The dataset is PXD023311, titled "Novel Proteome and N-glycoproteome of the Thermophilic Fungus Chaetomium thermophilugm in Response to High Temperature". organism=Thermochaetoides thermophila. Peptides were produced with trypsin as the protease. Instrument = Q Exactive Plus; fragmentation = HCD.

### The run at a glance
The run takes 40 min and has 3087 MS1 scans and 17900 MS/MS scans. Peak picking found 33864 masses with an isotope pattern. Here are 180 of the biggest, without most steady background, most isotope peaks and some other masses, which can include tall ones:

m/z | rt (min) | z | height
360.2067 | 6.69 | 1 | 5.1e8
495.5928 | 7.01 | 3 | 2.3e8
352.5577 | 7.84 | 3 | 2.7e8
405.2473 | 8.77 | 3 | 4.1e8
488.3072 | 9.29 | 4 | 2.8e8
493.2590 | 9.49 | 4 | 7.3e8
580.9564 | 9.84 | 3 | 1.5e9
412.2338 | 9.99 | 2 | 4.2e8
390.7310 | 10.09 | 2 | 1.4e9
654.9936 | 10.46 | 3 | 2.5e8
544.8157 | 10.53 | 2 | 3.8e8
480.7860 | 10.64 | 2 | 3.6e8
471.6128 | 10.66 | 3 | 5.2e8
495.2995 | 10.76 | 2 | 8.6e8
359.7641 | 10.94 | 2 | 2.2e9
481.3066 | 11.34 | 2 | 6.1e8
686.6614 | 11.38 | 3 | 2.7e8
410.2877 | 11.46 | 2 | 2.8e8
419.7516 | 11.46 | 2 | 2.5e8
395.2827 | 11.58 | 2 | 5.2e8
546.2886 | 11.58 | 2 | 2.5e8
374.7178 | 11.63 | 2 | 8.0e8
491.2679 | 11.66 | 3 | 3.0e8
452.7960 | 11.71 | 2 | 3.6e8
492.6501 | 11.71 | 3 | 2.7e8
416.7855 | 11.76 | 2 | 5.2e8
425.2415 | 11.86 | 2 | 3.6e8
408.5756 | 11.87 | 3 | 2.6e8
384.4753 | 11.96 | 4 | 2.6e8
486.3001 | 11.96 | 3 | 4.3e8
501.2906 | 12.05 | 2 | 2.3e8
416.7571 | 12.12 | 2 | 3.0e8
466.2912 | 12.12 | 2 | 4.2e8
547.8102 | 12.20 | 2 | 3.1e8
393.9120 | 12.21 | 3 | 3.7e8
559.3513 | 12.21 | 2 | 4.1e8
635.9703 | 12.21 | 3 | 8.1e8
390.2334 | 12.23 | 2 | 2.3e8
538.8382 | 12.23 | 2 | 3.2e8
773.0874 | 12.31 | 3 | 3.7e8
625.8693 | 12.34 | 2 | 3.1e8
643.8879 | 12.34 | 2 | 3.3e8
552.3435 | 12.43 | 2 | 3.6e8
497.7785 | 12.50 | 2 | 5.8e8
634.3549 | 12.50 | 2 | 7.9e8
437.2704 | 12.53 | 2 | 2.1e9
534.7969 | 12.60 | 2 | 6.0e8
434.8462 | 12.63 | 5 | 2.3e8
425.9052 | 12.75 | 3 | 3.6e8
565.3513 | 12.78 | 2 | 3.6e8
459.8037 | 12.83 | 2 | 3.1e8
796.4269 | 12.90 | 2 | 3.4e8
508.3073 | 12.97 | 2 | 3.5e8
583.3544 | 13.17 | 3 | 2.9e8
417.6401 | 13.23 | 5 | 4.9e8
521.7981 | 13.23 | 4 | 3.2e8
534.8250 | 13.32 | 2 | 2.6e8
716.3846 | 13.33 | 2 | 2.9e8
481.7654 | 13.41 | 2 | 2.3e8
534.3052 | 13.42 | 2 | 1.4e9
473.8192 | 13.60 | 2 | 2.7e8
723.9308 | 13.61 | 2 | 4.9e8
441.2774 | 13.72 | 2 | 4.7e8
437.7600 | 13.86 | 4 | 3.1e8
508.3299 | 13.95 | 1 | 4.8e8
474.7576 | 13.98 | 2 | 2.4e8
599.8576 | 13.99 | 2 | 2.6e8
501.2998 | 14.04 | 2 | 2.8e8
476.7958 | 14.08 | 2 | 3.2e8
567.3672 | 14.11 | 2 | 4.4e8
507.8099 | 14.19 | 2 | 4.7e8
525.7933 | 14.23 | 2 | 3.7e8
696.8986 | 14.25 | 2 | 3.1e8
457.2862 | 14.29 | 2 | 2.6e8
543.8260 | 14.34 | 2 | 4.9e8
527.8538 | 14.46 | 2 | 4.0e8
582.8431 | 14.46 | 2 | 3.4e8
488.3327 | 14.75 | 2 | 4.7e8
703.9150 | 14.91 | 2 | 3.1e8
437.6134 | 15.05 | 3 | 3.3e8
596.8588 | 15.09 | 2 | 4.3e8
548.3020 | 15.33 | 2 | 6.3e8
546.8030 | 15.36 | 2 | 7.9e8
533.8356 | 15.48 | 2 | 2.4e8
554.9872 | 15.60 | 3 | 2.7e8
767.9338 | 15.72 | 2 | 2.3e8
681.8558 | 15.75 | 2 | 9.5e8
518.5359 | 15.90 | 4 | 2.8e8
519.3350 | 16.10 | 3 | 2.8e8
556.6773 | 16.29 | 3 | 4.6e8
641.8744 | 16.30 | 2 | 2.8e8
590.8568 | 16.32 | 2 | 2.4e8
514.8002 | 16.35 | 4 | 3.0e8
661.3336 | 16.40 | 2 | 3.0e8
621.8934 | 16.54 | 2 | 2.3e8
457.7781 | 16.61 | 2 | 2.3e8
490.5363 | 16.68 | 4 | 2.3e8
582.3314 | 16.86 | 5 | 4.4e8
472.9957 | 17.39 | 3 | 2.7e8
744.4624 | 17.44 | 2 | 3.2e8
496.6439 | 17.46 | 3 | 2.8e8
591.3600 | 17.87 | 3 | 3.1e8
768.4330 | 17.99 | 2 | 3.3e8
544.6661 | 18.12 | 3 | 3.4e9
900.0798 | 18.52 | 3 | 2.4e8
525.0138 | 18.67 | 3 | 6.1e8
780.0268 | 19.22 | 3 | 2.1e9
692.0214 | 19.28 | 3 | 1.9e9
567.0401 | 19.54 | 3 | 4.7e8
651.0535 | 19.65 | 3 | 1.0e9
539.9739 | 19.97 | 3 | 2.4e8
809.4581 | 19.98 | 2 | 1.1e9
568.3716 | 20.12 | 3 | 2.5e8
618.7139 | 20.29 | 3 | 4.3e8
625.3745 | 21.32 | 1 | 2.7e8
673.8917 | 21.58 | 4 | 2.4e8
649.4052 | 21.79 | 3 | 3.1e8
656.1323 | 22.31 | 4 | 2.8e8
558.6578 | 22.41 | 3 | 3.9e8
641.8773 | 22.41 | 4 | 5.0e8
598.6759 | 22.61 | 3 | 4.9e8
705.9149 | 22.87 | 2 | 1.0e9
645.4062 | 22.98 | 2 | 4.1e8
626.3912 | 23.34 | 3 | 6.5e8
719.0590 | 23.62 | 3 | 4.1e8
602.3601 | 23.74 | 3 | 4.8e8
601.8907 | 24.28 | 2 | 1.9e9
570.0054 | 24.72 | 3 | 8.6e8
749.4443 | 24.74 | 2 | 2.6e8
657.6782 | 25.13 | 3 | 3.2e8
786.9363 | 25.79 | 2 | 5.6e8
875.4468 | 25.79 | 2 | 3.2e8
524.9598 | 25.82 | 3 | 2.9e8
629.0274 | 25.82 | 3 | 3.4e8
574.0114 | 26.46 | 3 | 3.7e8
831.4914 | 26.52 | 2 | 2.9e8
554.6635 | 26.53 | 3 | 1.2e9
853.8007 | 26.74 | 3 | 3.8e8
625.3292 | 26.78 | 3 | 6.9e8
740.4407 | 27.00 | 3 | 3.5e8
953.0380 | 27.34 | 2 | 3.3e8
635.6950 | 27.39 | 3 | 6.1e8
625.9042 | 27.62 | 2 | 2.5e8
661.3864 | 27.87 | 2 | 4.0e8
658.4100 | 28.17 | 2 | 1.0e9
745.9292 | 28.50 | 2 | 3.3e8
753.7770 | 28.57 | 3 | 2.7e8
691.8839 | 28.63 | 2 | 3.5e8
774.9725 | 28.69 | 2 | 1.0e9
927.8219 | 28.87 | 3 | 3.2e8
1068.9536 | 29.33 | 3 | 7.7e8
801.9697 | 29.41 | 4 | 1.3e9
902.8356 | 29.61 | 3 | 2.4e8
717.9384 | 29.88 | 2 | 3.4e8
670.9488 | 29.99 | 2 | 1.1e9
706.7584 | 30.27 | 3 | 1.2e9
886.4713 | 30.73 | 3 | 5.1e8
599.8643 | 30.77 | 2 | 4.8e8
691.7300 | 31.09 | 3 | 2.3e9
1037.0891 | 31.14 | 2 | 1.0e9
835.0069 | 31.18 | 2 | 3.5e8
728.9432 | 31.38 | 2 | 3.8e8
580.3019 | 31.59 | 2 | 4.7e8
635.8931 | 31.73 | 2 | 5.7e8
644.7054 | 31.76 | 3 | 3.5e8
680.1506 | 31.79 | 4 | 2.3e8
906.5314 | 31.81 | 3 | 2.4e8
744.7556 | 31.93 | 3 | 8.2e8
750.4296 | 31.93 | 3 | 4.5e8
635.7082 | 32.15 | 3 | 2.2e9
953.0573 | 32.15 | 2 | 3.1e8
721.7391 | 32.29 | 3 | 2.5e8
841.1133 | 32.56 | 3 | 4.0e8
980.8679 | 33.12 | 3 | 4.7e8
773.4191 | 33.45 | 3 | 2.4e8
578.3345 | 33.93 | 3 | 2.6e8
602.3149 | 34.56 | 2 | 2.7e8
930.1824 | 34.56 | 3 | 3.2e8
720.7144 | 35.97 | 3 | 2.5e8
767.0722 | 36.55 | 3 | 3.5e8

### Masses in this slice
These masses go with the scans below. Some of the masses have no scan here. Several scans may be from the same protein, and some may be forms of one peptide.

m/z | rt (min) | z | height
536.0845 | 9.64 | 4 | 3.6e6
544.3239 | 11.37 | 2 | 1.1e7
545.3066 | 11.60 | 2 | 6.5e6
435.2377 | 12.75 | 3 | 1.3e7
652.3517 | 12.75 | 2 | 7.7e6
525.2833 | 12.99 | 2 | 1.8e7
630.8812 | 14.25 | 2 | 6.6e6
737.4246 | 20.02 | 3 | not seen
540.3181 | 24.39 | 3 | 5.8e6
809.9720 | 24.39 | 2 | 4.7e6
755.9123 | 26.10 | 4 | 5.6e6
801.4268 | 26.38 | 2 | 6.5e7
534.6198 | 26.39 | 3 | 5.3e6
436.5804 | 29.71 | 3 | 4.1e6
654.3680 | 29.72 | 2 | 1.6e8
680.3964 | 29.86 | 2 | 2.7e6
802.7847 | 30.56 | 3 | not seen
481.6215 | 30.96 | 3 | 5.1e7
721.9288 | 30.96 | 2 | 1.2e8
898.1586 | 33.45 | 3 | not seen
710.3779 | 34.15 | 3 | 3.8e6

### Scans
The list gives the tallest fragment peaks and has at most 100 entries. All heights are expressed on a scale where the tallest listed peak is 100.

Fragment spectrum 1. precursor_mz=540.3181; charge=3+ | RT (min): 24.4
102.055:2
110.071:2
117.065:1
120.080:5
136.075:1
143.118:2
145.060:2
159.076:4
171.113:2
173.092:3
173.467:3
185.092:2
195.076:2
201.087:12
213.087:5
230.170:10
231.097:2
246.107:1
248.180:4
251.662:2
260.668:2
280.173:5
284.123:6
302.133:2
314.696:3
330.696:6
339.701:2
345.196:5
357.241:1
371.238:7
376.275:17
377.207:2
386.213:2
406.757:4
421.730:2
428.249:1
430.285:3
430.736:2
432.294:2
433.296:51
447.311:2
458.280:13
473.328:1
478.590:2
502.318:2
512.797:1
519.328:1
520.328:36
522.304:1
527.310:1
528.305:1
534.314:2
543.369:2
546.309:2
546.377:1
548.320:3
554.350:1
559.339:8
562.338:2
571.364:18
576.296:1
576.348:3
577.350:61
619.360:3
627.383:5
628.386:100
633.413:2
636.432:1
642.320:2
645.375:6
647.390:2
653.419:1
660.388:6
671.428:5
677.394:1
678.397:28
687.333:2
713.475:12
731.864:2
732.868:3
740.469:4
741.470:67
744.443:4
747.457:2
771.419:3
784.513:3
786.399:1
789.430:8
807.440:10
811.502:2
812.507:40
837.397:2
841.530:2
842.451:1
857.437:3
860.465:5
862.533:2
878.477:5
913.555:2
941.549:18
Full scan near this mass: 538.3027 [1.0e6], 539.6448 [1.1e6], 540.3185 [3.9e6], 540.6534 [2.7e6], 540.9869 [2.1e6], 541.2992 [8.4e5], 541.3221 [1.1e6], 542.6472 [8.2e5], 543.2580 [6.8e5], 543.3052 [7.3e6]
What each peak is: 376.275 = y1 +K[+229.1629] | 433.296 = y2 +G | 520.328 = y3 +S | 260.668 = y3++ | 577.350 = y4 +G | 678.397 = y5 +T | 339.701 = y5++ | 807.440 = y6 +E | 878.477 = y7 +A | 345.196 = b1 +[+229.1629]-D | 458.280 = b2 +L | 571.364 = b3 +I | 628.386 = b4 +G | 741.470 = b5 +I | 812.507 = b6 +A | 941.549 = b7 +E | 502.318 = y3-H2O | 251.662 = y3-H2O++ | 559.339 = y4-H2O | 280.173 = y4-H2O++ | 660.388 = y5-H2O | 330.696 = y5-H2O++ | 789.430 = y6-H2O | 860.465 = y7-H2O | 430.736 = y7-H2O++ | 430.285 = a2 | 543.369 = a3 | 713.475 = a5 | 784.513 = a6 | 913.555 = a7 | 534.314 = precursor-H2O+++ | 117.065 = internal GS-CO | 143.118 = internal IG-CO | 145.060 = internal GS | 159.076 = internal TG | 171.113 = internal IG | 173.092 = internal AE-CO | 201.087 = internal AE | 213.087 = internal ET-H2O | 231.097 = internal ET | 246.107 = internal TGS | 284.123 = internal AET-H2O | 302.133 = internal AET | 102.055 = immonium E | 230.170 = tag ion
Possible identities:
1. [+229.1629]-DLIGIAETGSGK[+229.1629] | 99%
Protein: ATP-dependent rRNA helicase rrp3-like protein (CTHT_0035960, G0S731, Chaetomium thermophilum)

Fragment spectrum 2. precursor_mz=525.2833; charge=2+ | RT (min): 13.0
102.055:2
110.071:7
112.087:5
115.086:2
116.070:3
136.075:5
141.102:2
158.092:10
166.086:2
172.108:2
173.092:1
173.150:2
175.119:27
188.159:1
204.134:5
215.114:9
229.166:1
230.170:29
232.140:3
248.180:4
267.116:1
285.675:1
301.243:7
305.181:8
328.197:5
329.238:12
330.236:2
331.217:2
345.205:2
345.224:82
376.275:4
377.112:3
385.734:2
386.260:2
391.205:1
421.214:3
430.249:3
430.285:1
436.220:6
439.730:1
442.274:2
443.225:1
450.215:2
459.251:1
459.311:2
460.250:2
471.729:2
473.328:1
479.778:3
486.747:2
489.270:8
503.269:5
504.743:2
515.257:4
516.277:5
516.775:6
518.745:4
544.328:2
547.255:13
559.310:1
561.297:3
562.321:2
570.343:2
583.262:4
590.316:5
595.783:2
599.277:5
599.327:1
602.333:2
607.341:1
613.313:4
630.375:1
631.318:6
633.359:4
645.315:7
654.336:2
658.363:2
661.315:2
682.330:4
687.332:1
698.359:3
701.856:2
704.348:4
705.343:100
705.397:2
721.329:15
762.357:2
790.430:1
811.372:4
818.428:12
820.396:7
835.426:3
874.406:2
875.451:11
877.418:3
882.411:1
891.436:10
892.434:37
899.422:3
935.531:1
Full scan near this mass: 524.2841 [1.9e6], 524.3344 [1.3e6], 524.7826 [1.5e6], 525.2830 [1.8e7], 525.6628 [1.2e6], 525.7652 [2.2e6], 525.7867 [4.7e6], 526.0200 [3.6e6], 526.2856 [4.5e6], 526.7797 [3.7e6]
What each peak is: 175.119 = y1 +R | 232.140 = y2 +G | 345.224 = y3 +L | 460.250 = y4 +D | 561.297 = y5 +T | 721.329 = y6 +C[+57.0215] | 329.238 = b1 +[+229.1629]-V | 489.270 = b2 +C[+57.0215] | 590.316 = b3 +T | 705.343 = b4 +D | 818.428 = b5 +L | 875.451 = b6 +G | 158.092 = y1-NH3 | 215.114 = y2-NH3 | 328.197 = y3-NH3 | 443.225 = y4-NH3 | 687.332 = b4-H2O | 301.243 = a1 | 562.321 = a3 | 790.430 = a5 | 516.277 = precursor-H2O++ | 516.775 = precursor-NH3++ | 377.112 = internal C[+57.0215]TD | 112.087 = immonium R-NH3 | 230.170 = tag ion
Possible identities:
1. [+229.1629]-VC[+57.0215]TDLGR | 99%
Protein: JmjC domain-containing protein (CTHT_0044410, G0S937, Chaetomium thermophilum)

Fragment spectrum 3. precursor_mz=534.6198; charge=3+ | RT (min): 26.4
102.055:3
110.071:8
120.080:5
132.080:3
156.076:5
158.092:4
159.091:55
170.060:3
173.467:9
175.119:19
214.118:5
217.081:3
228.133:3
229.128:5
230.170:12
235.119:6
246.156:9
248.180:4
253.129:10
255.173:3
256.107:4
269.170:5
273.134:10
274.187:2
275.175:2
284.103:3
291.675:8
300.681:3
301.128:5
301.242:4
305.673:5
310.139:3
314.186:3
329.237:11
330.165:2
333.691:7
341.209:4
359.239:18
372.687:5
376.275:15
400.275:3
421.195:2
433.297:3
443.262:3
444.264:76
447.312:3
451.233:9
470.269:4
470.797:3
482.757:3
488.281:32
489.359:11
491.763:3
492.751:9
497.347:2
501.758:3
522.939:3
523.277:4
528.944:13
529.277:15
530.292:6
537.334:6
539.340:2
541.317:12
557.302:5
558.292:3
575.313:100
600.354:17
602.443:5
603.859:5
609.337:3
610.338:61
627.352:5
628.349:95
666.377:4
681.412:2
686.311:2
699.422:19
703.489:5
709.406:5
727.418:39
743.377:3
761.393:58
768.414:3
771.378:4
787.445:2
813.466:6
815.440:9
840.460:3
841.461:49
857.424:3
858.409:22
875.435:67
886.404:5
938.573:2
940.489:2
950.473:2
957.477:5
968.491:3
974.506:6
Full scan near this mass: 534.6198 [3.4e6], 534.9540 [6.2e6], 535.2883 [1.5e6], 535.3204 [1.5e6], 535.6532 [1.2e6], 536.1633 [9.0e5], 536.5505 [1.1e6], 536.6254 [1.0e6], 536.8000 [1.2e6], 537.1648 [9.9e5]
What each peak is: 175.119 = y1 +R | 246.156 = y2 +A | 359.239 = y3 +L | 488.281 = y4 +E | 575.313 = y5 +S | 761.393 = y6 +W | 875.435 = y7 +N | 974.506 = y8 +V | 329.237 = b1 +[+229.1629]-V | 444.264 = b2 +D | 541.317 = b3 +P | 628.349 = b4 +S | 727.418 = b5 +V | 841.461 = b6 +N | 158.092 = y1-NH3 | 229.128 = y2-NH3 | 470.269 = y4-H2O | 557.302 = y5-H2O | 558.292 = y5-NH3 | 743.377 = y6-H2O | 372.687 = y6-NH3++ | 857.424 = y7-H2O | 858.409 = y7-NH3 | 957.477 = y8-NH3 | 610.338 = b4-H2O | 709.406 = b5-H2O | 301.242 = a1 | 600.354 = a4 | 699.422 = a5 | 813.466 = a6 | 528.944 = precursor-NH3+++ | 214.118 = internal VN | 217.081 = internal SE | 273.134 = internal NW-CO | 301.128 = internal NW | 330.165 = internal SEL | 102.055 = immonium E | 159.091 = immonium W | 230.170 = tag ion | 529.277 = precursor-NH3+++ M+1
Possible identities:
1. [+229.1629]-VDPSVNWSELAR | 99%
Protein: 26S proteasome regulatory subunit 6A (CTHT_0034780, G0S6F9, Chaetomium thermophilum)

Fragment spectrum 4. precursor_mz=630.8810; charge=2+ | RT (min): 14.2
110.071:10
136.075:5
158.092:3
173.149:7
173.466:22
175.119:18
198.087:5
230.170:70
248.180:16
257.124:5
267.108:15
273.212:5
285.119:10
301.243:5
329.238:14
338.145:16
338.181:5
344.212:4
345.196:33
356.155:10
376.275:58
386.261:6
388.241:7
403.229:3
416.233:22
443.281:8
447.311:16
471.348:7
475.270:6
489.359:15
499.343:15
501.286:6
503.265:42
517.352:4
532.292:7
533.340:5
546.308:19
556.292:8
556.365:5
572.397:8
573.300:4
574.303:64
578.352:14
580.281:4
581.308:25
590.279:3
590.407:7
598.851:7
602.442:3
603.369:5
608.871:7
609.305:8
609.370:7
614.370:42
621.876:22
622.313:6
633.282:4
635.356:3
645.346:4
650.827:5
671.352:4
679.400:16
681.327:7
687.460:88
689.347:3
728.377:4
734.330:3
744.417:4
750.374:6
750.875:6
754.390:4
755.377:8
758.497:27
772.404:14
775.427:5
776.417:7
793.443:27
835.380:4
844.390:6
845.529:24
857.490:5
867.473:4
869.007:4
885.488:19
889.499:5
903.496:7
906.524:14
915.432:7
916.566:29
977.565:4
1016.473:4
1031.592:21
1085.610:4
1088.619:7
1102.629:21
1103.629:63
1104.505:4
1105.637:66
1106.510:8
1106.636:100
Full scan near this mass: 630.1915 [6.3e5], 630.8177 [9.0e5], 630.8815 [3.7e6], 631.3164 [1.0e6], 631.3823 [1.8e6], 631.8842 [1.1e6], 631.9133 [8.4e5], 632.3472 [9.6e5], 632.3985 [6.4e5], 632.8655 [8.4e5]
What each peak is: 376.275 = y1 +K[+229.1629] | 489.359 = y2 +L | 590.407 = y3 +T | 687.460 = y4 +P | 758.497 = y5 +A | 845.529 = y6 +S | 916.566 = y7 +A | 345.196 = b1 +[+229.1629]-D | 416.233 = b2 +A | 503.265 = b3 +S | 574.303 = b4 +A | 671.352 = b5 +P | 772.404 = b6 +T | 885.488 = b7 +L | 471.348 = y2-H2O | 572.397 = y3-H2O | 556.292 = b4-H2O | 754.390 = b6-H2O | 867.473 = b7-H2O | 388.241 = a2 | 475.270 = a3 | 546.308 = a4 | 857.490 = a7 | 621.876 = precursor-H2O++ | 230.170 = tag ion
Possible identities:
1. [+229.1629]-DASAPTLK[+229.1629] | 99%
Protein: ATP-dependent rRNA helicase rrp3-like protein (CTHT_0035960, G0S731, Chaetomium thermophilum)

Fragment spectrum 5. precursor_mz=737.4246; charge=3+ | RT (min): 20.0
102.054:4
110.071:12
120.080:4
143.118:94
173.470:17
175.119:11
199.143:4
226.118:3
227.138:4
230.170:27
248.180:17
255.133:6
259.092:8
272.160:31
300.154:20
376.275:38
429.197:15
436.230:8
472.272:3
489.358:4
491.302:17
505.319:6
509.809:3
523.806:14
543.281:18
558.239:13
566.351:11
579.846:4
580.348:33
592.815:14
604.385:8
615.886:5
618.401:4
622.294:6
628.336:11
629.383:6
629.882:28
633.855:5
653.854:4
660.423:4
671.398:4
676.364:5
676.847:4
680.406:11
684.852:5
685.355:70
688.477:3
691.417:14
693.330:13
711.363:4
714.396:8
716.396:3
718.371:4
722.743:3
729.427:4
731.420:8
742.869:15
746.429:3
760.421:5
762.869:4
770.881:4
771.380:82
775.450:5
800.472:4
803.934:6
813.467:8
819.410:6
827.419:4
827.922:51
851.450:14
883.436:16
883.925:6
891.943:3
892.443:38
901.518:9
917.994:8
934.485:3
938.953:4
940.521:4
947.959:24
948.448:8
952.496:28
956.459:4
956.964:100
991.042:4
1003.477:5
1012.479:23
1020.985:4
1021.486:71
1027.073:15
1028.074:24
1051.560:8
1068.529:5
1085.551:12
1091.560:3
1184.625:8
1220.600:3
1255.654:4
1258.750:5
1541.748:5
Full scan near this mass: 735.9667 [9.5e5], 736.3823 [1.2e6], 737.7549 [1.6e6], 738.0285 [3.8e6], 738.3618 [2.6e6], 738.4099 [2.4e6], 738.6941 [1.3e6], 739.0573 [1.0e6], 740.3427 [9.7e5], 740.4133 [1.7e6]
What each peak is: 376.275 = y1 +K[+229.1629] | 491.302 = y2 +D | 604.385 = y3 +L | 691.417 = y4 +S | 851.450 = y5 +C[+57.0215] | 952.496 = y6 +T | 1051.560 = y7 +V | 940.521 = y12++ | 688.477 = b2 +[+229.1629]-TK[+229.1629] | 523.806 = b5++ +PTC[+57.0215] | 580.348 = b6++ +L | 1258.750 = b7 +V | 629.882 = b7++ | 680.406 = b8++ +T | 760.421 = b9++ +C[+57.0215] | 803.934 = b10++ +S | 917.994 = b12++ +LD | 934.485 = y6-H2O | 671.398 = b8-H2O++ | 731.420 = precursor-H2O+++ | 230.170 = tag ion
Possible identities:
1. [+229.1629]-TK[+229.1629]PTC[+57.0215]LVTC[+57.0215]SLDK[+229.1629] | 90%
Protein: RWD domain-containing protein (CTHT_0013280, G0S1E2, Chaetomium thermophilum)

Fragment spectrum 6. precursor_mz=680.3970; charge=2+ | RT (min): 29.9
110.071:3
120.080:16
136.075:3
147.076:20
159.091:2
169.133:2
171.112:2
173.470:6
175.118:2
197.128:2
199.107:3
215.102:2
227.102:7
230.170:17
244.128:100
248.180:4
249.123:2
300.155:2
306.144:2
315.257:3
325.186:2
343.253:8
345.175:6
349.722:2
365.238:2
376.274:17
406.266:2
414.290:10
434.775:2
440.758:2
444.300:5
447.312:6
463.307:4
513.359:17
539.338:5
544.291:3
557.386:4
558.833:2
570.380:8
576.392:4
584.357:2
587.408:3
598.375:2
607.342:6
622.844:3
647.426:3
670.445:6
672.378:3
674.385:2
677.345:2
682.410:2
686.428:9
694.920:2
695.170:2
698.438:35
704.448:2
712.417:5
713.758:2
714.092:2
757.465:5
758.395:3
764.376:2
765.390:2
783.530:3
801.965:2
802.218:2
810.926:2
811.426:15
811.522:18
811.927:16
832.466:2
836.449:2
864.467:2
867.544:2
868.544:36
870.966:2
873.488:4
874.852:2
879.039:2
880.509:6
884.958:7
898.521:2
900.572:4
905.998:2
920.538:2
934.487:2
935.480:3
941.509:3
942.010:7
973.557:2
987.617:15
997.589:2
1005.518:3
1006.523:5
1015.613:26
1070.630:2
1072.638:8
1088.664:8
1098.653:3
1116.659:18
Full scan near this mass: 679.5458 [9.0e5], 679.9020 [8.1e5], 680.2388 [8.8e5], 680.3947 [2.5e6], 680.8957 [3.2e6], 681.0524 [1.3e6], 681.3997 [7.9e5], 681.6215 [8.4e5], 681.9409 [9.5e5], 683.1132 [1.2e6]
What each peak is: 147.076 = y1 +Q | 244.128 = y2 +P | 345.175 = y3 +T | 343.253 = b1 +[+229.1629]-I | 414.290 = b2 +A | 513.359 = b3 +V | 570.380 = b4 +G | 698.438 = b5 +Q | 811.522 = b6 +L | 868.544 = b7 +G | 1015.613 = b8 +F | 1116.659 = b9 +T | 227.102 = y2-NH3 | 1098.653 = b9-H2O | 315.257 = a1 | 670.445 = a5 | 783.530 = a6 | 987.617 = a8 | 1088.664 = a9 | 171.112 = internal AV | 199.107 = internal TP | 249.123 = internal FT | 306.144 = internal GFT | 120.080 = immonium F | 230.170 = tag ion
Possible identities:
1. [+229.1629]-IAVGQLGFTPQ | 99%
Protein: Ribosomal protein L1-like protein (CTHT_0024940, G0S5N9, Chaetomium thermophilum)

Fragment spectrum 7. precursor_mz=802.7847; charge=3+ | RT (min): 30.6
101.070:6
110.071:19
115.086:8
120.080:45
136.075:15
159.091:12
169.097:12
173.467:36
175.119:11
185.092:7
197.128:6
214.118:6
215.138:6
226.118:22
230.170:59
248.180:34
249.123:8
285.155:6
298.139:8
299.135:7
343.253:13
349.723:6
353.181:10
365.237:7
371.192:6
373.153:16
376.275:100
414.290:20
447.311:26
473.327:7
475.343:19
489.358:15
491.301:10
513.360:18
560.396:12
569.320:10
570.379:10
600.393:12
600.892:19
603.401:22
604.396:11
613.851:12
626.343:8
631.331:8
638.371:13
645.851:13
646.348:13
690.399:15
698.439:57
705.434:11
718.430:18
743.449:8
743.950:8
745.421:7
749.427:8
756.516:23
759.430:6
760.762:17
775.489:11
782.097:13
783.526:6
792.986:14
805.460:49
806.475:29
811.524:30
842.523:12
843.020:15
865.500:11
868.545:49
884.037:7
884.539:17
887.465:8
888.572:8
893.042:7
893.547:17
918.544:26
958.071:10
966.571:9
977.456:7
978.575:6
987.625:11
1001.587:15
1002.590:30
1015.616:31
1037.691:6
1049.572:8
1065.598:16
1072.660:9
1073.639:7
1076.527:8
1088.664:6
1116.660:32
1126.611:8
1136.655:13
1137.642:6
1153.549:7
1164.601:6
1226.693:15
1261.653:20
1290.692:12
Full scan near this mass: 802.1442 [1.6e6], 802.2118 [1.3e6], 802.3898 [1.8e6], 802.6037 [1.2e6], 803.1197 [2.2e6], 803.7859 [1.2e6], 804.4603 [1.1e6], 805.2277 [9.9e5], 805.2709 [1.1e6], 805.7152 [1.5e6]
Relative to scan 6, the neutral mass is about 1046.55 Da heavier. The peaks in common include scan 6's b2, b3, b4, b5, b6, b7, b8 and b9. Moved by the same mass: that scan's y2 to 1290.692 (y9 here).
What each peak is: 376.275 = y1 +K[+229.1629] | 489.358 = y2 +I | 603.401 = y3 +N | 718.430 = y4 +D | 805.460 = y5 +S | 918.544 = y6 +L | 1290.692 = y9 +PQM[+15.9949] | 645.851 = y9++ | 343.253 = b1 +[+229.1629]-I | 414.290 = b2 +A | 513.360 = b3 +V | 570.379 = b4 +G | 698.439 = b5 +Q | 811.524 = b6 +L | 868.545 = b7 +G | 1015.616 = b8 +F | 1116.660 = b9 +T | 1001.587 = y7-CH4SO | 1226.693 = y9-CH4SO | 613.851 = y9-CH4SO++ | 783.526 = a6 | 1088.664 = a9 | 285.155 = internal VGQ | 373.153 = internal PQM[+15.9949] | 101.070 = immonium Q | 120.080 = immonium F | 230.170 = tag ion | 646.348 = y9++ M+1
Possible identities:
1. [+229.1629]-IAVGQLGFTPQM[+15.9949]LSDNIK[+229.1629] | 99%
Protein: Ribosomal protein L1-like protein (CTHT_0024940, G0S5N9, Chaetomium thermophilum)

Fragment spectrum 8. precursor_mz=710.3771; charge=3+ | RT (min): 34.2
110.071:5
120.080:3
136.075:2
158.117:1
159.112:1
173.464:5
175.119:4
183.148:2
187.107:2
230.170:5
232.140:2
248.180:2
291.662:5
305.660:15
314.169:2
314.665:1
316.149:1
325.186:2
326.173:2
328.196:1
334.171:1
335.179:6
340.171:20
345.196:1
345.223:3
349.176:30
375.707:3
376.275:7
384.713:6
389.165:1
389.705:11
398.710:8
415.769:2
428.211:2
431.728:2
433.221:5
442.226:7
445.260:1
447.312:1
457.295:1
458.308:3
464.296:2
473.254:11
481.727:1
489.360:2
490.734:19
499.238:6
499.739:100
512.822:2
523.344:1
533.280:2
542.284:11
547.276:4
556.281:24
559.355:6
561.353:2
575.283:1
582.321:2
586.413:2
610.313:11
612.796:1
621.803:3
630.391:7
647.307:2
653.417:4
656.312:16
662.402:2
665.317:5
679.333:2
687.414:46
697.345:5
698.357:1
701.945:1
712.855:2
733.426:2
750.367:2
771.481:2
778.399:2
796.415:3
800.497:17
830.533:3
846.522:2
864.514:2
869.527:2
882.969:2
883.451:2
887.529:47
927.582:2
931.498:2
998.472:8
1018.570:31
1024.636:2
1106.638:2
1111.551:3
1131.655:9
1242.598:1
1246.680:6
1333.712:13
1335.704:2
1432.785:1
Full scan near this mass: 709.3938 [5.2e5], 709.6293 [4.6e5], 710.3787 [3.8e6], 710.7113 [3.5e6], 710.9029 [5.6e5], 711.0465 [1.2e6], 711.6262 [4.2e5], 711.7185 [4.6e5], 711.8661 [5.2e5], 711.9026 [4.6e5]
What each peak is: 175.119 = y1 +R | 232.140 = y2 +G | 345.223 = y3 +L | 458.308 = y4 +L | 559.355 = y5 +T | 630.391 = y6 +A | 687.414 = y7 +G | 800.497 = y8 +L | 887.529 = y9 +S | 1018.570 = y10 +M | 1131.655 = y11 +L | 1246.680 = y12 +D | 1333.712 = y13 +S | 1432.785 = y14 +V | 345.196 = b1 +[+229.1629]-D | 473.254 = b3 +GA | 610.313 = b4 +H | 305.660 = b4++ | 697.345 = b5 +S | 349.176 = b5++ | 796.415 = b6 +V | 398.710 = b6++ | 883.451 = b7 +S | 442.226 = b7++ | 998.472 = b8 +D | 499.739 = b8++ | 1111.551 = b9 +L | 556.281 = b9++ | 1242.598 = b10 +M | 621.803 = b10++ | 665.317 = b11++ +S | 750.367 = b13++ +LG | 328.196 = y3-NH3 | 869.527 = y9-H2O | 679.333 = b5-H2O | 340.171 = b5-H2O++ | 778.399 = b6-H2O | 389.705 = b6-H2O++ | 433.221 = b7-H2O++ | 490.734 = b8-H2O++ | 547.276 = b9-H2O++ | 612.796 = b10-H2O++ | 656.312 = b11-H2O++ | 712.855 = b12-H2O++ | 445.260 = a3 | 582.321 = a4 | 159.112 = internal SV-CO | 187.107 = internal SV | 316.149 = internal SDL | 389.165 = internal SVSD | 110.071 = immonium H | 230.170 = tag ion
Possible identities:
1. [+229.1629]-DGAHSVSDLMSLGATLLGR | 99%
Protein: Urease (CTHT_0060560, G0SF25, Chaetomium thermophilum)

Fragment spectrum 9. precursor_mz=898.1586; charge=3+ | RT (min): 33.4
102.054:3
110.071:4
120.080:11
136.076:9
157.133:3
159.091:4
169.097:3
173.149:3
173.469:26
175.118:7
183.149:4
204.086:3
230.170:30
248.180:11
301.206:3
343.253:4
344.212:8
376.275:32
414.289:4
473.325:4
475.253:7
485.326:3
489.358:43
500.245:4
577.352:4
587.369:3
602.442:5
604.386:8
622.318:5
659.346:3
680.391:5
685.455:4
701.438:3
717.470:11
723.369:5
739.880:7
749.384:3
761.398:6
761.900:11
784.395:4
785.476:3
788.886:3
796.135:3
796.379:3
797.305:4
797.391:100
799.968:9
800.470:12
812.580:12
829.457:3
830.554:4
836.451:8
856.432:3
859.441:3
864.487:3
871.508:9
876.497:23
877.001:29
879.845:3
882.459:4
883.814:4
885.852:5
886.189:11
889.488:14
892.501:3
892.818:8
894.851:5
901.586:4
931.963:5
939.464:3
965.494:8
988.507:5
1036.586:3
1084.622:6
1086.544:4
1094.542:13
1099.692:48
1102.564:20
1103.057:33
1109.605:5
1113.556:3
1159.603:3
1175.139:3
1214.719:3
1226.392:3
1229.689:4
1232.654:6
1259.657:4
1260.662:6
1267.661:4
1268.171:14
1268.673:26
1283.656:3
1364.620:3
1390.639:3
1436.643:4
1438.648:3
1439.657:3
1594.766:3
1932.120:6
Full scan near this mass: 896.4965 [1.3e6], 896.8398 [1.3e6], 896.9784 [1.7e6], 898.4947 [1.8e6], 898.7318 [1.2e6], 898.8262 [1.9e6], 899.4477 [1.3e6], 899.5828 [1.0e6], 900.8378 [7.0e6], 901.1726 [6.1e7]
What each peak is: 376.275 = y1 +K[+229.1629] | 489.358 = y2 +I | 604.386 = y3 +D | 717.470 = y4 +L | 830.554 = y5 +I | 901.586 = y6 +A | 1099.692 = y8 +PT | 1214.719 = y9 +D | 799.968 = y12++ +LRD | 864.487 = y13++ +E | 1109.605 = y17++ | 1175.139 = y18++ +M | 344.212 = b1 +[+229.1629]-N | 475.253 = b2 +M | 622.318 = b3 +F | 723.369 = b4 +T | 836.451 = b5 +L | 965.494 = b6 +E | 1094.542 = b7 +E | 739.880 = b10++ +LRD | 797.391 = b11++ +D | 931.963 = b14++ +PTA | 988.507 = b15++ +I | 1102.564 = b17++ +LD | 788.886 = b11-NH3++ | 500.245 = internal LRDD | 102.054 = immonium E | 120.080 = immonium F | 230.170 = tag ion | 800.470 = y12++ M+1 | 1103.057 = b17++ M+1
Possible identities:
1. [+229.1629]-NMFTLEELRDDPTAILDIK[+229.1629] | 99%
Protein: RRM domain-containing protein (CTHT_0057890, G0SCN8, Chaetomium thermophilum)

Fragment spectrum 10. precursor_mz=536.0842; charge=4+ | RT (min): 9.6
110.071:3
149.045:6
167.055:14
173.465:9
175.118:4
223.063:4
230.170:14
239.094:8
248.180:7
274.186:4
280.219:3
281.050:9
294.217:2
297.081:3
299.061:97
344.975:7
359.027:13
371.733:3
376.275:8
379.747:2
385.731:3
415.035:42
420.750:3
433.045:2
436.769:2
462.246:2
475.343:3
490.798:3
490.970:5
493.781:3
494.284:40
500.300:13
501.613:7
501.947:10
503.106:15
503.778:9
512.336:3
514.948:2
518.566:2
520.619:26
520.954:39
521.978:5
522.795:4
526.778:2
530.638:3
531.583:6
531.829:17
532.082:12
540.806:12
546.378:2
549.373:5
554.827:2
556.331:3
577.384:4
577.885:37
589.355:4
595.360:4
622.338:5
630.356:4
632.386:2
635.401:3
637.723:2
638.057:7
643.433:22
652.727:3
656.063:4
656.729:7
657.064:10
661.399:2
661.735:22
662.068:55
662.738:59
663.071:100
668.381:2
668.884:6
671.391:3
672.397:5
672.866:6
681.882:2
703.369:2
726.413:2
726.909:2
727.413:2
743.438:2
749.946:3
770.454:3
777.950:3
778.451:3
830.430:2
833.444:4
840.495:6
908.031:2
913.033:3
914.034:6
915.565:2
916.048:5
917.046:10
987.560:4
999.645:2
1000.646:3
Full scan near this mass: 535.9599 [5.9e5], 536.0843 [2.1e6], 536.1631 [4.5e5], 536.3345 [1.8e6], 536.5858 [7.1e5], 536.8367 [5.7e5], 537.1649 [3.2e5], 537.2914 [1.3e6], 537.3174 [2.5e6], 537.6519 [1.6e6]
What each peak is: 376.275 = y1 +K[+229.1629] | 475.343 = y2 +V | 546.378 = y3 +A | 643.433 = y4 +P | 549.373 = y6++ +PK[+229.1629] | 577.885 = y7++ +G | 635.401 = y8++ +N[+0.9840] | 777.950 = y11++ +GNN | 294.217 = b1++ +[+229.1629]-K[+229.1629] | 379.747 = b3++ +GN | 436.769 = b4++ +N | 987.560 = b5 +N[+0.9840] | 494.284 = b5++ | 522.795 = b6++ +G | 749.946 = b8++ +PK[+229.1629] | 500.300 = b8+++ | 556.331 = b10+++ +PA | 589.355 = b11+++ +V | 531.583 = precursor-H2O++++ | 531.829 = precursor-NH3++++ | 230.170 = tag ion | 532.082 = precursor-NH3++++ M+1 | 778.451 = y11++ M+1
Possible identities:
1. [+229.1629]-K[+229.1629]GNNN[+0.9840]GPK[+229.1629]PAVK[+229.1629] | 99%
Protein: SAP domain-containing protein (CTHT_0068190, G0SH02, Chaetomium thermophilum)

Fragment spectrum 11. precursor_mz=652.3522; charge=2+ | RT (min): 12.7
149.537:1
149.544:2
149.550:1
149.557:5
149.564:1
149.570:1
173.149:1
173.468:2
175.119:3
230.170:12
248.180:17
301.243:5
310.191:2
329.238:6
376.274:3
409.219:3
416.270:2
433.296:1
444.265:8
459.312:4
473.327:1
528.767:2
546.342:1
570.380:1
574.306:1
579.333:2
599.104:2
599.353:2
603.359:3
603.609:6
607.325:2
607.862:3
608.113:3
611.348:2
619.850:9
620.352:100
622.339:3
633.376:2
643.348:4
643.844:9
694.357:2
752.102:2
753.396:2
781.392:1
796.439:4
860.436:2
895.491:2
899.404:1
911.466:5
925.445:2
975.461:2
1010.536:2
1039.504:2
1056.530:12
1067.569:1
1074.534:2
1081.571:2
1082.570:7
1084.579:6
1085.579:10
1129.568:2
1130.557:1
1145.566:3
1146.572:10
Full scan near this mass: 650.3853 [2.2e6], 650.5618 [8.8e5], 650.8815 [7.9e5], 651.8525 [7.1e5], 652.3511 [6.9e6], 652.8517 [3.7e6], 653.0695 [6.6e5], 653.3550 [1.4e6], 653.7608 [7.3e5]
What each peak is: 376.274 = y1 +K[+229.1629] | 860.436 = y5 | 975.461 = y6 +D | 329.238 = b1 +[+229.1629]-V | 444.265 = b2 +D | 607.325 = b3 +Y | 694.357 = b4 +S | 781.392 = b5 +S | 459.312 = y2-CH4SO | 546.342 = y3-CH4SO | 633.376 = y4-CH4SO | 796.439 = y5-CH4SO | 911.466 = y6-CH4SO | 301.243 = a1 | 416.270 = a2 | 579.333 = a3 | 753.396 = a5 | 620.352 = precursor-CH4SO++ | 643.348 = precursor-H2O++ | 230.170 = tag ion
Possible identities:
1. [+229.1629]-VDYSSM[+15.9949]K[+229.1629] | 90%
Protein: SAP domain-containing protein (CTHT_0068190, G0SH02, Chaetomium thermophilum)

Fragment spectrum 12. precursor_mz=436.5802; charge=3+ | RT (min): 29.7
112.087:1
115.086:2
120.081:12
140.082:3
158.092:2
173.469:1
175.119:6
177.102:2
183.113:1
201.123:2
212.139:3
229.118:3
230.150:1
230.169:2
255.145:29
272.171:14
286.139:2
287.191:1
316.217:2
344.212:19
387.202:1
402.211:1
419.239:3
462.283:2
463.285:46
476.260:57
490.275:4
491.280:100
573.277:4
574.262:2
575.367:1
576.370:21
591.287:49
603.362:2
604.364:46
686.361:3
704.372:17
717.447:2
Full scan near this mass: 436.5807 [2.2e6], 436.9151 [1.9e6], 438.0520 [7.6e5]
What each peak is: 175.119 = y1 +R | 272.171 = y2 +P | 419.239 = y3 +F | 476.260 = y4 +G | 591.287 = y5 +D | 704.372 = y6 +L | 287.191 = b1 +[+229.1629]-G | 344.212 = b2 +G | 491.280 = b3 +F | 604.364 = b4 +I | 717.447 = b5 +L | 158.092 = y1-NH3 | 255.145 = y2-NH3 | 402.211 = y3-NH3 | 573.277 = y5-H2O | 574.262 = y5-NH3 | 686.361 = y6-H2O | 316.217 = a2 | 463.285 = a3 | 576.370 = a4 | 201.123 = internal LD-CO | 229.118 = internal LD | 286.139 = internal LDG | 112.087 = immonium R-NH3 | 120.081 = immonium F | 230.169 = tag ion
Possible identities:
1. [+229.1629]-GGFILDGFPR | 99%
Protein: Adenylate kinase (ADK1, G0RY15, Chaetomium thermophilum)

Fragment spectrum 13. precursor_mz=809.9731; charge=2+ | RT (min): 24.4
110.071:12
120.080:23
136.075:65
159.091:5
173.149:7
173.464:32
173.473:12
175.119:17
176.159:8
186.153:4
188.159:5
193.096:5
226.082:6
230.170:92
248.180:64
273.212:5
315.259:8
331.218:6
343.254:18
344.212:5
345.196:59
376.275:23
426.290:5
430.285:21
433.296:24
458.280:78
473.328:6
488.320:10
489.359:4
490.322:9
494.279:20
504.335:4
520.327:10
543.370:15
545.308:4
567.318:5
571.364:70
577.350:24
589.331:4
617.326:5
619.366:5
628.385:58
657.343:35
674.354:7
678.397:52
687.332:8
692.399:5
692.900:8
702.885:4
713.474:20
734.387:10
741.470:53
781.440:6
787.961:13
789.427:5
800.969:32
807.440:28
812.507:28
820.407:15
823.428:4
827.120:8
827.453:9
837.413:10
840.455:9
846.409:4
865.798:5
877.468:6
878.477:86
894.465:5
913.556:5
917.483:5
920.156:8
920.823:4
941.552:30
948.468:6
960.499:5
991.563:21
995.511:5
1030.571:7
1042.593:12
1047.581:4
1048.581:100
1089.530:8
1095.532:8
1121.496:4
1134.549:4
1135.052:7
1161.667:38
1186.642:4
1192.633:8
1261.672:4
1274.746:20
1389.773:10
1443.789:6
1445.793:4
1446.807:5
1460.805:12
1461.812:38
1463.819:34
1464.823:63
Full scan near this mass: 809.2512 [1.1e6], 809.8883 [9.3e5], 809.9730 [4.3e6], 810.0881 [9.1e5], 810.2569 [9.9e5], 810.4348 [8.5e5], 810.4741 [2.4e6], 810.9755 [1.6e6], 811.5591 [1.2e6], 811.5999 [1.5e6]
Same neutral mass as scan 1, in a different charge state and at about the same time. The peaks in common include scan 1's b7, y1, y2, y3, y4, y5, y6 and y7.
What each peak is: 376.275 = y1 +K[+229.1629] | 433.296 = y2 +G | 520.327 = y3 +S | 577.350 = y4 +G | 678.397 = y5 +T | 807.440 = y6 +E | 878.477 = y7 +A | 991.563 = y8 +I | 1048.581 = y9 +G | 1161.667 = y10 +I | 1274.746 = y11 +L | 345.196 = b1 +[+229.1629]-D | 458.280 = b2 +L | 571.364 = b3 +I | 628.385 = b4 +G | 741.470 = b5 +I | 812.507 = b6 +A | 941.552 = b7 +E | 1042.593 = b8 +T | 1186.642 = b10 +GS | 789.427 = y6-H2O | 1030.571 = y9-H2O | 430.285 = a2 | 543.370 = a3 | 713.474 = a5 | 913.556 = a7 | 800.969 = precursor-H2O++ | 230.170 = tag ion
Possible identities:
1. [+229.1629]-DLIGIAETGSGK[+229.1629] | 99%
Protein: ATP-dependent rRNA helicase rrp3-like protein (CTHT_0035960, G0S731, Chaetomium thermophilum)

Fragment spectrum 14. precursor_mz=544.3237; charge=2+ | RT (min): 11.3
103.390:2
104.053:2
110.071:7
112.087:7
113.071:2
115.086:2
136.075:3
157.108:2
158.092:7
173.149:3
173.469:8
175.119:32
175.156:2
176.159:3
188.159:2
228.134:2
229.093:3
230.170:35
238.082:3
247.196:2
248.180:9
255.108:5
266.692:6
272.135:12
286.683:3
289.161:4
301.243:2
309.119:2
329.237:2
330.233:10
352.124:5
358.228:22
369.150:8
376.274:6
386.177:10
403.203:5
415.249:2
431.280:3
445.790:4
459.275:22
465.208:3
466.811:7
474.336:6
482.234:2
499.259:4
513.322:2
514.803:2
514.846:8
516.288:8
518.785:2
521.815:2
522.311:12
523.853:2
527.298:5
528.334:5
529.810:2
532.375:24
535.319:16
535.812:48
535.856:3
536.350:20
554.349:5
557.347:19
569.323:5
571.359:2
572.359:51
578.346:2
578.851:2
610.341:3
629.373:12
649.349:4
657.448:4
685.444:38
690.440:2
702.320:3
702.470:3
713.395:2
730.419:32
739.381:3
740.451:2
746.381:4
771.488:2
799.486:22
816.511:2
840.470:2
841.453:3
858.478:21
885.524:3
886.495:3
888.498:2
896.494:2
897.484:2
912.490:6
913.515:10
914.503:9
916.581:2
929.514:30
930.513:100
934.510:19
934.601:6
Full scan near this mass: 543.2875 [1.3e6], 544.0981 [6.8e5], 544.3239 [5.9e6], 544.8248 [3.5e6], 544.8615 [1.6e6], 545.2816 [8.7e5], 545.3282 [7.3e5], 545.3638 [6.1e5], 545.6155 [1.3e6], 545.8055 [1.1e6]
What each peak is: 175.119 = y1 +R | 289.161 = y2 +N | 403.203 = y3 +N | 516.288 = y4 +I | 629.373 = y5 +L | 730.419 = y6 +T | 358.228 = b1 +[+229.1629]-Q | 459.275 = b2 +T | 572.359 = b3 +L | 685.444 = b4 +I | 799.486 = b5 +N | 157.108 = y1-H2O | 158.092 = y1-NH3 | 272.135 = y2-NH3 | 386.177 = y3-NH3 | 499.259 = y4-NH3 | 713.395 = y6-NH3 | 554.349 = b3-H2O | 896.494 = b6-NH3 | 330.233 = a1 | 431.280 = a2 | 657.448 = a4 | 771.488 = a5 | 535.319 = precursor-H2O++ | 535.812 = precursor-NH3++ | 228.134 = internal IN | 229.093 = internal NN | 112.087 = immonium R-NH3 | 230.170 = tag ion
Possible identities:
1. [+229.1629]-QTLINNR | 99%
Protein: protein-histidine N-methyltransferase (CTHT_0060940, G0SF63, Chaetomium thermophilum)

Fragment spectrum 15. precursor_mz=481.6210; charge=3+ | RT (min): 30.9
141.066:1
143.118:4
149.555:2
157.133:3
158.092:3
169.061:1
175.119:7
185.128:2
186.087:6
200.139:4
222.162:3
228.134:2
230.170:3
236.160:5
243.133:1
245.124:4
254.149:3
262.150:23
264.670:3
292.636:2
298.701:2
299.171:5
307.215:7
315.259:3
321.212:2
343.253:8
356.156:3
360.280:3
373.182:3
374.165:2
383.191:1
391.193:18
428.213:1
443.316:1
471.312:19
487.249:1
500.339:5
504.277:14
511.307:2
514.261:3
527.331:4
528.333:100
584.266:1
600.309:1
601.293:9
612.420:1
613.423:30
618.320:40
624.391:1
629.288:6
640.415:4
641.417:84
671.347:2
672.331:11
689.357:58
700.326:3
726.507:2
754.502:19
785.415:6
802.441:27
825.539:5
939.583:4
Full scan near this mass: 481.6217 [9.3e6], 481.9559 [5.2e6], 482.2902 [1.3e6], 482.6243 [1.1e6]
What each peak is: 175.119 = y1 +R | 262.150 = y2 +S | 391.193 = y3 +E | 504.277 = y4 +I | 618.320 = y5 +N | 689.357 = y6 +A | 802.441 = y7 +I | 343.253 = b1 +[+229.1629]-L | 471.312 = b2 +Q | 528.333 = b3 +G | 641.417 = b4 +I | 754.502 = b5 +I | 825.539 = b6 +A | 939.583 = b7 +N | 158.092 = y1-NH3 | 245.124 = y2-NH3 | 373.182 = y3-H2O | 374.165 = y3-NH3 | 487.249 = y4-NH3 | 600.309 = y5-H2O | 601.293 = y5-NH3 | 671.347 = y6-H2O | 672.331 = y6-NH3 | 785.415 = y7-NH3 | 511.307 = b3-NH3 | 624.391 = b4-NH3 | 315.259 = a1 | 443.316 = a2 | 500.339 = a3 | 613.423 = a4 | 726.507 = a5 | 157.133 = internal IA-CO | 185.128 = internal IA | 186.087 = internal QG | 200.139 = internal NI-CO | 228.134 = internal NI | 243.133 = internal IE | 299.171 = internal QGI | 428.213 = internal ANIE | 230.170 = tag ion
Possible identities:
1. [+229.1629]-LQGIIANIESR | 99%
Protein: Adenylate kinase (ADK1, G0RY15, Chaetomium thermophilum)

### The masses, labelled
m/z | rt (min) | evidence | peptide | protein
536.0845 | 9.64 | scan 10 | [+229.1629]-K[+229.1629]GNNN[+0.9840]GPK[+229.1629]PAVK[+229.1629] | SAP domain-containing protein (G0SH02)
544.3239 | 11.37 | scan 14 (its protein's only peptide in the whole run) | [+229.1629]-QTLINNR | protein-histidine N-methyltransferase (G0SF63) (rests on one peptide)
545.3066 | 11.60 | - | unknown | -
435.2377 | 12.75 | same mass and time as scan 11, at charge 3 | [+229.1629]-VDYSSM[+15.9949]K[+229.1629] | SAP domain-containing protein (G0SH02)
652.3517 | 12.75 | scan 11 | [+229.1629]-VDYSSM[+15.9949]K[+229.1629] | SAP domain-containing protein (G0SH02)
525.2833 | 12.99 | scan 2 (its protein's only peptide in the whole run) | [+229.1629]-VC[+57.0215]TDLGR | JmjC domain-containing protein (G0S937) (rests on one peptide)
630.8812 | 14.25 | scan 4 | [+229.1629]-DASAPTLK[+229.1629] | ATP-dependent rRNA helicase rrp3-like protein (G0S731)
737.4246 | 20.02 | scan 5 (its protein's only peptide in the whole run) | [+229.1629]-TK[+229.1629]PTC[+57.0215]LVTC[+57.0215]SLDK[+229.1629] | RWD domain-containing protein (G0S1E2) (rests on one peptide)
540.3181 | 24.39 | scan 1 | [+229.1629]-DLIGIAETGSGK[+229.1629] | ATP-dependent rRNA helicase rrp3-like protein (G0S731)
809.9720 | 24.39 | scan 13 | [+229.1629]-DLIGIAETGSGK[+229.1629] | ATP-dependent rRNA helicase rrp3-like protein (G0S731)
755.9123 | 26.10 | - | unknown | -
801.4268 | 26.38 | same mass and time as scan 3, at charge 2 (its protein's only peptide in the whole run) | [+229.1629]-VDPSVNWSELAR | 26S proteasome regulatory subunit 6A (G0S6F9) (rests on one peptide)
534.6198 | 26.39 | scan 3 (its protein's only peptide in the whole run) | [+229.1629]-VDPSVNWSELAR | 26S proteasome regulatory subunit 6A (G0S6F9) (rests on one peptide)
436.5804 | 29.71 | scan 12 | [+229.1629]-GGFILDGFPR | ADK1
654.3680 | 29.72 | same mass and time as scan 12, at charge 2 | [+229.1629]-GGFILDGFPR | ADK1
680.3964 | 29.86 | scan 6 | [+229.1629]-IAVGQLGFTPQ | Ribosomal protein L1-like protein (G0S5N9)
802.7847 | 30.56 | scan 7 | [+229.1629]-IAVGQLGFTPQM[+15.9949]LSDNIK[+229.1629] | Ribosomal protein L1-like protein (G0S5N9)
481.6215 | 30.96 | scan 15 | [+229.1629]-LQGIIANIESR | ADK1
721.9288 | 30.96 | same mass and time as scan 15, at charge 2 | [+229.1629]-LQGIIANIESR | ADK1
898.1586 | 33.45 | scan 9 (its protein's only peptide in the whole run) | [+229.1629]-NMFTLEELRDDPTAILDIK[+229.1629] | RRM domain-containing protein (G0SCN8) (rests on one peptide)
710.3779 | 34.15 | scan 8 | [+229.1629]-DGAHSVSDLMSLGATLLGR | Urease (G0SF25)

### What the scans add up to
- Scans 1, 4 and 13: 2 peptides of ATP-dependent rRNA helicase rrp3-like protein (CTHT_0035960, G0S731, Chaetomium thermophilum). These scans cover residues 17-24 and 109-120 of its 492 residues.
- Scans 6 and 7: 2 peptides of Ribosomal protein L1-like protein (CTHT_0024940, G0S5N9, Chaetomium thermophilum). These scans cover residues 217-234 of its 290 residues.
- Scans 10 and 11: 2 peptides of SAP domain-containing protein (CTHT_0068190, G0SH02, Chaetomium thermophilum). These scans cover residues 2-8 and 263-274 of its 300 residues.
- Scans 12 and 15: 2 peptides of Adenylate kinase (ADK1, G0RY15, Chaetomium thermophilum). These scans cover residues 11-21 and 123-132 of its 274 residues.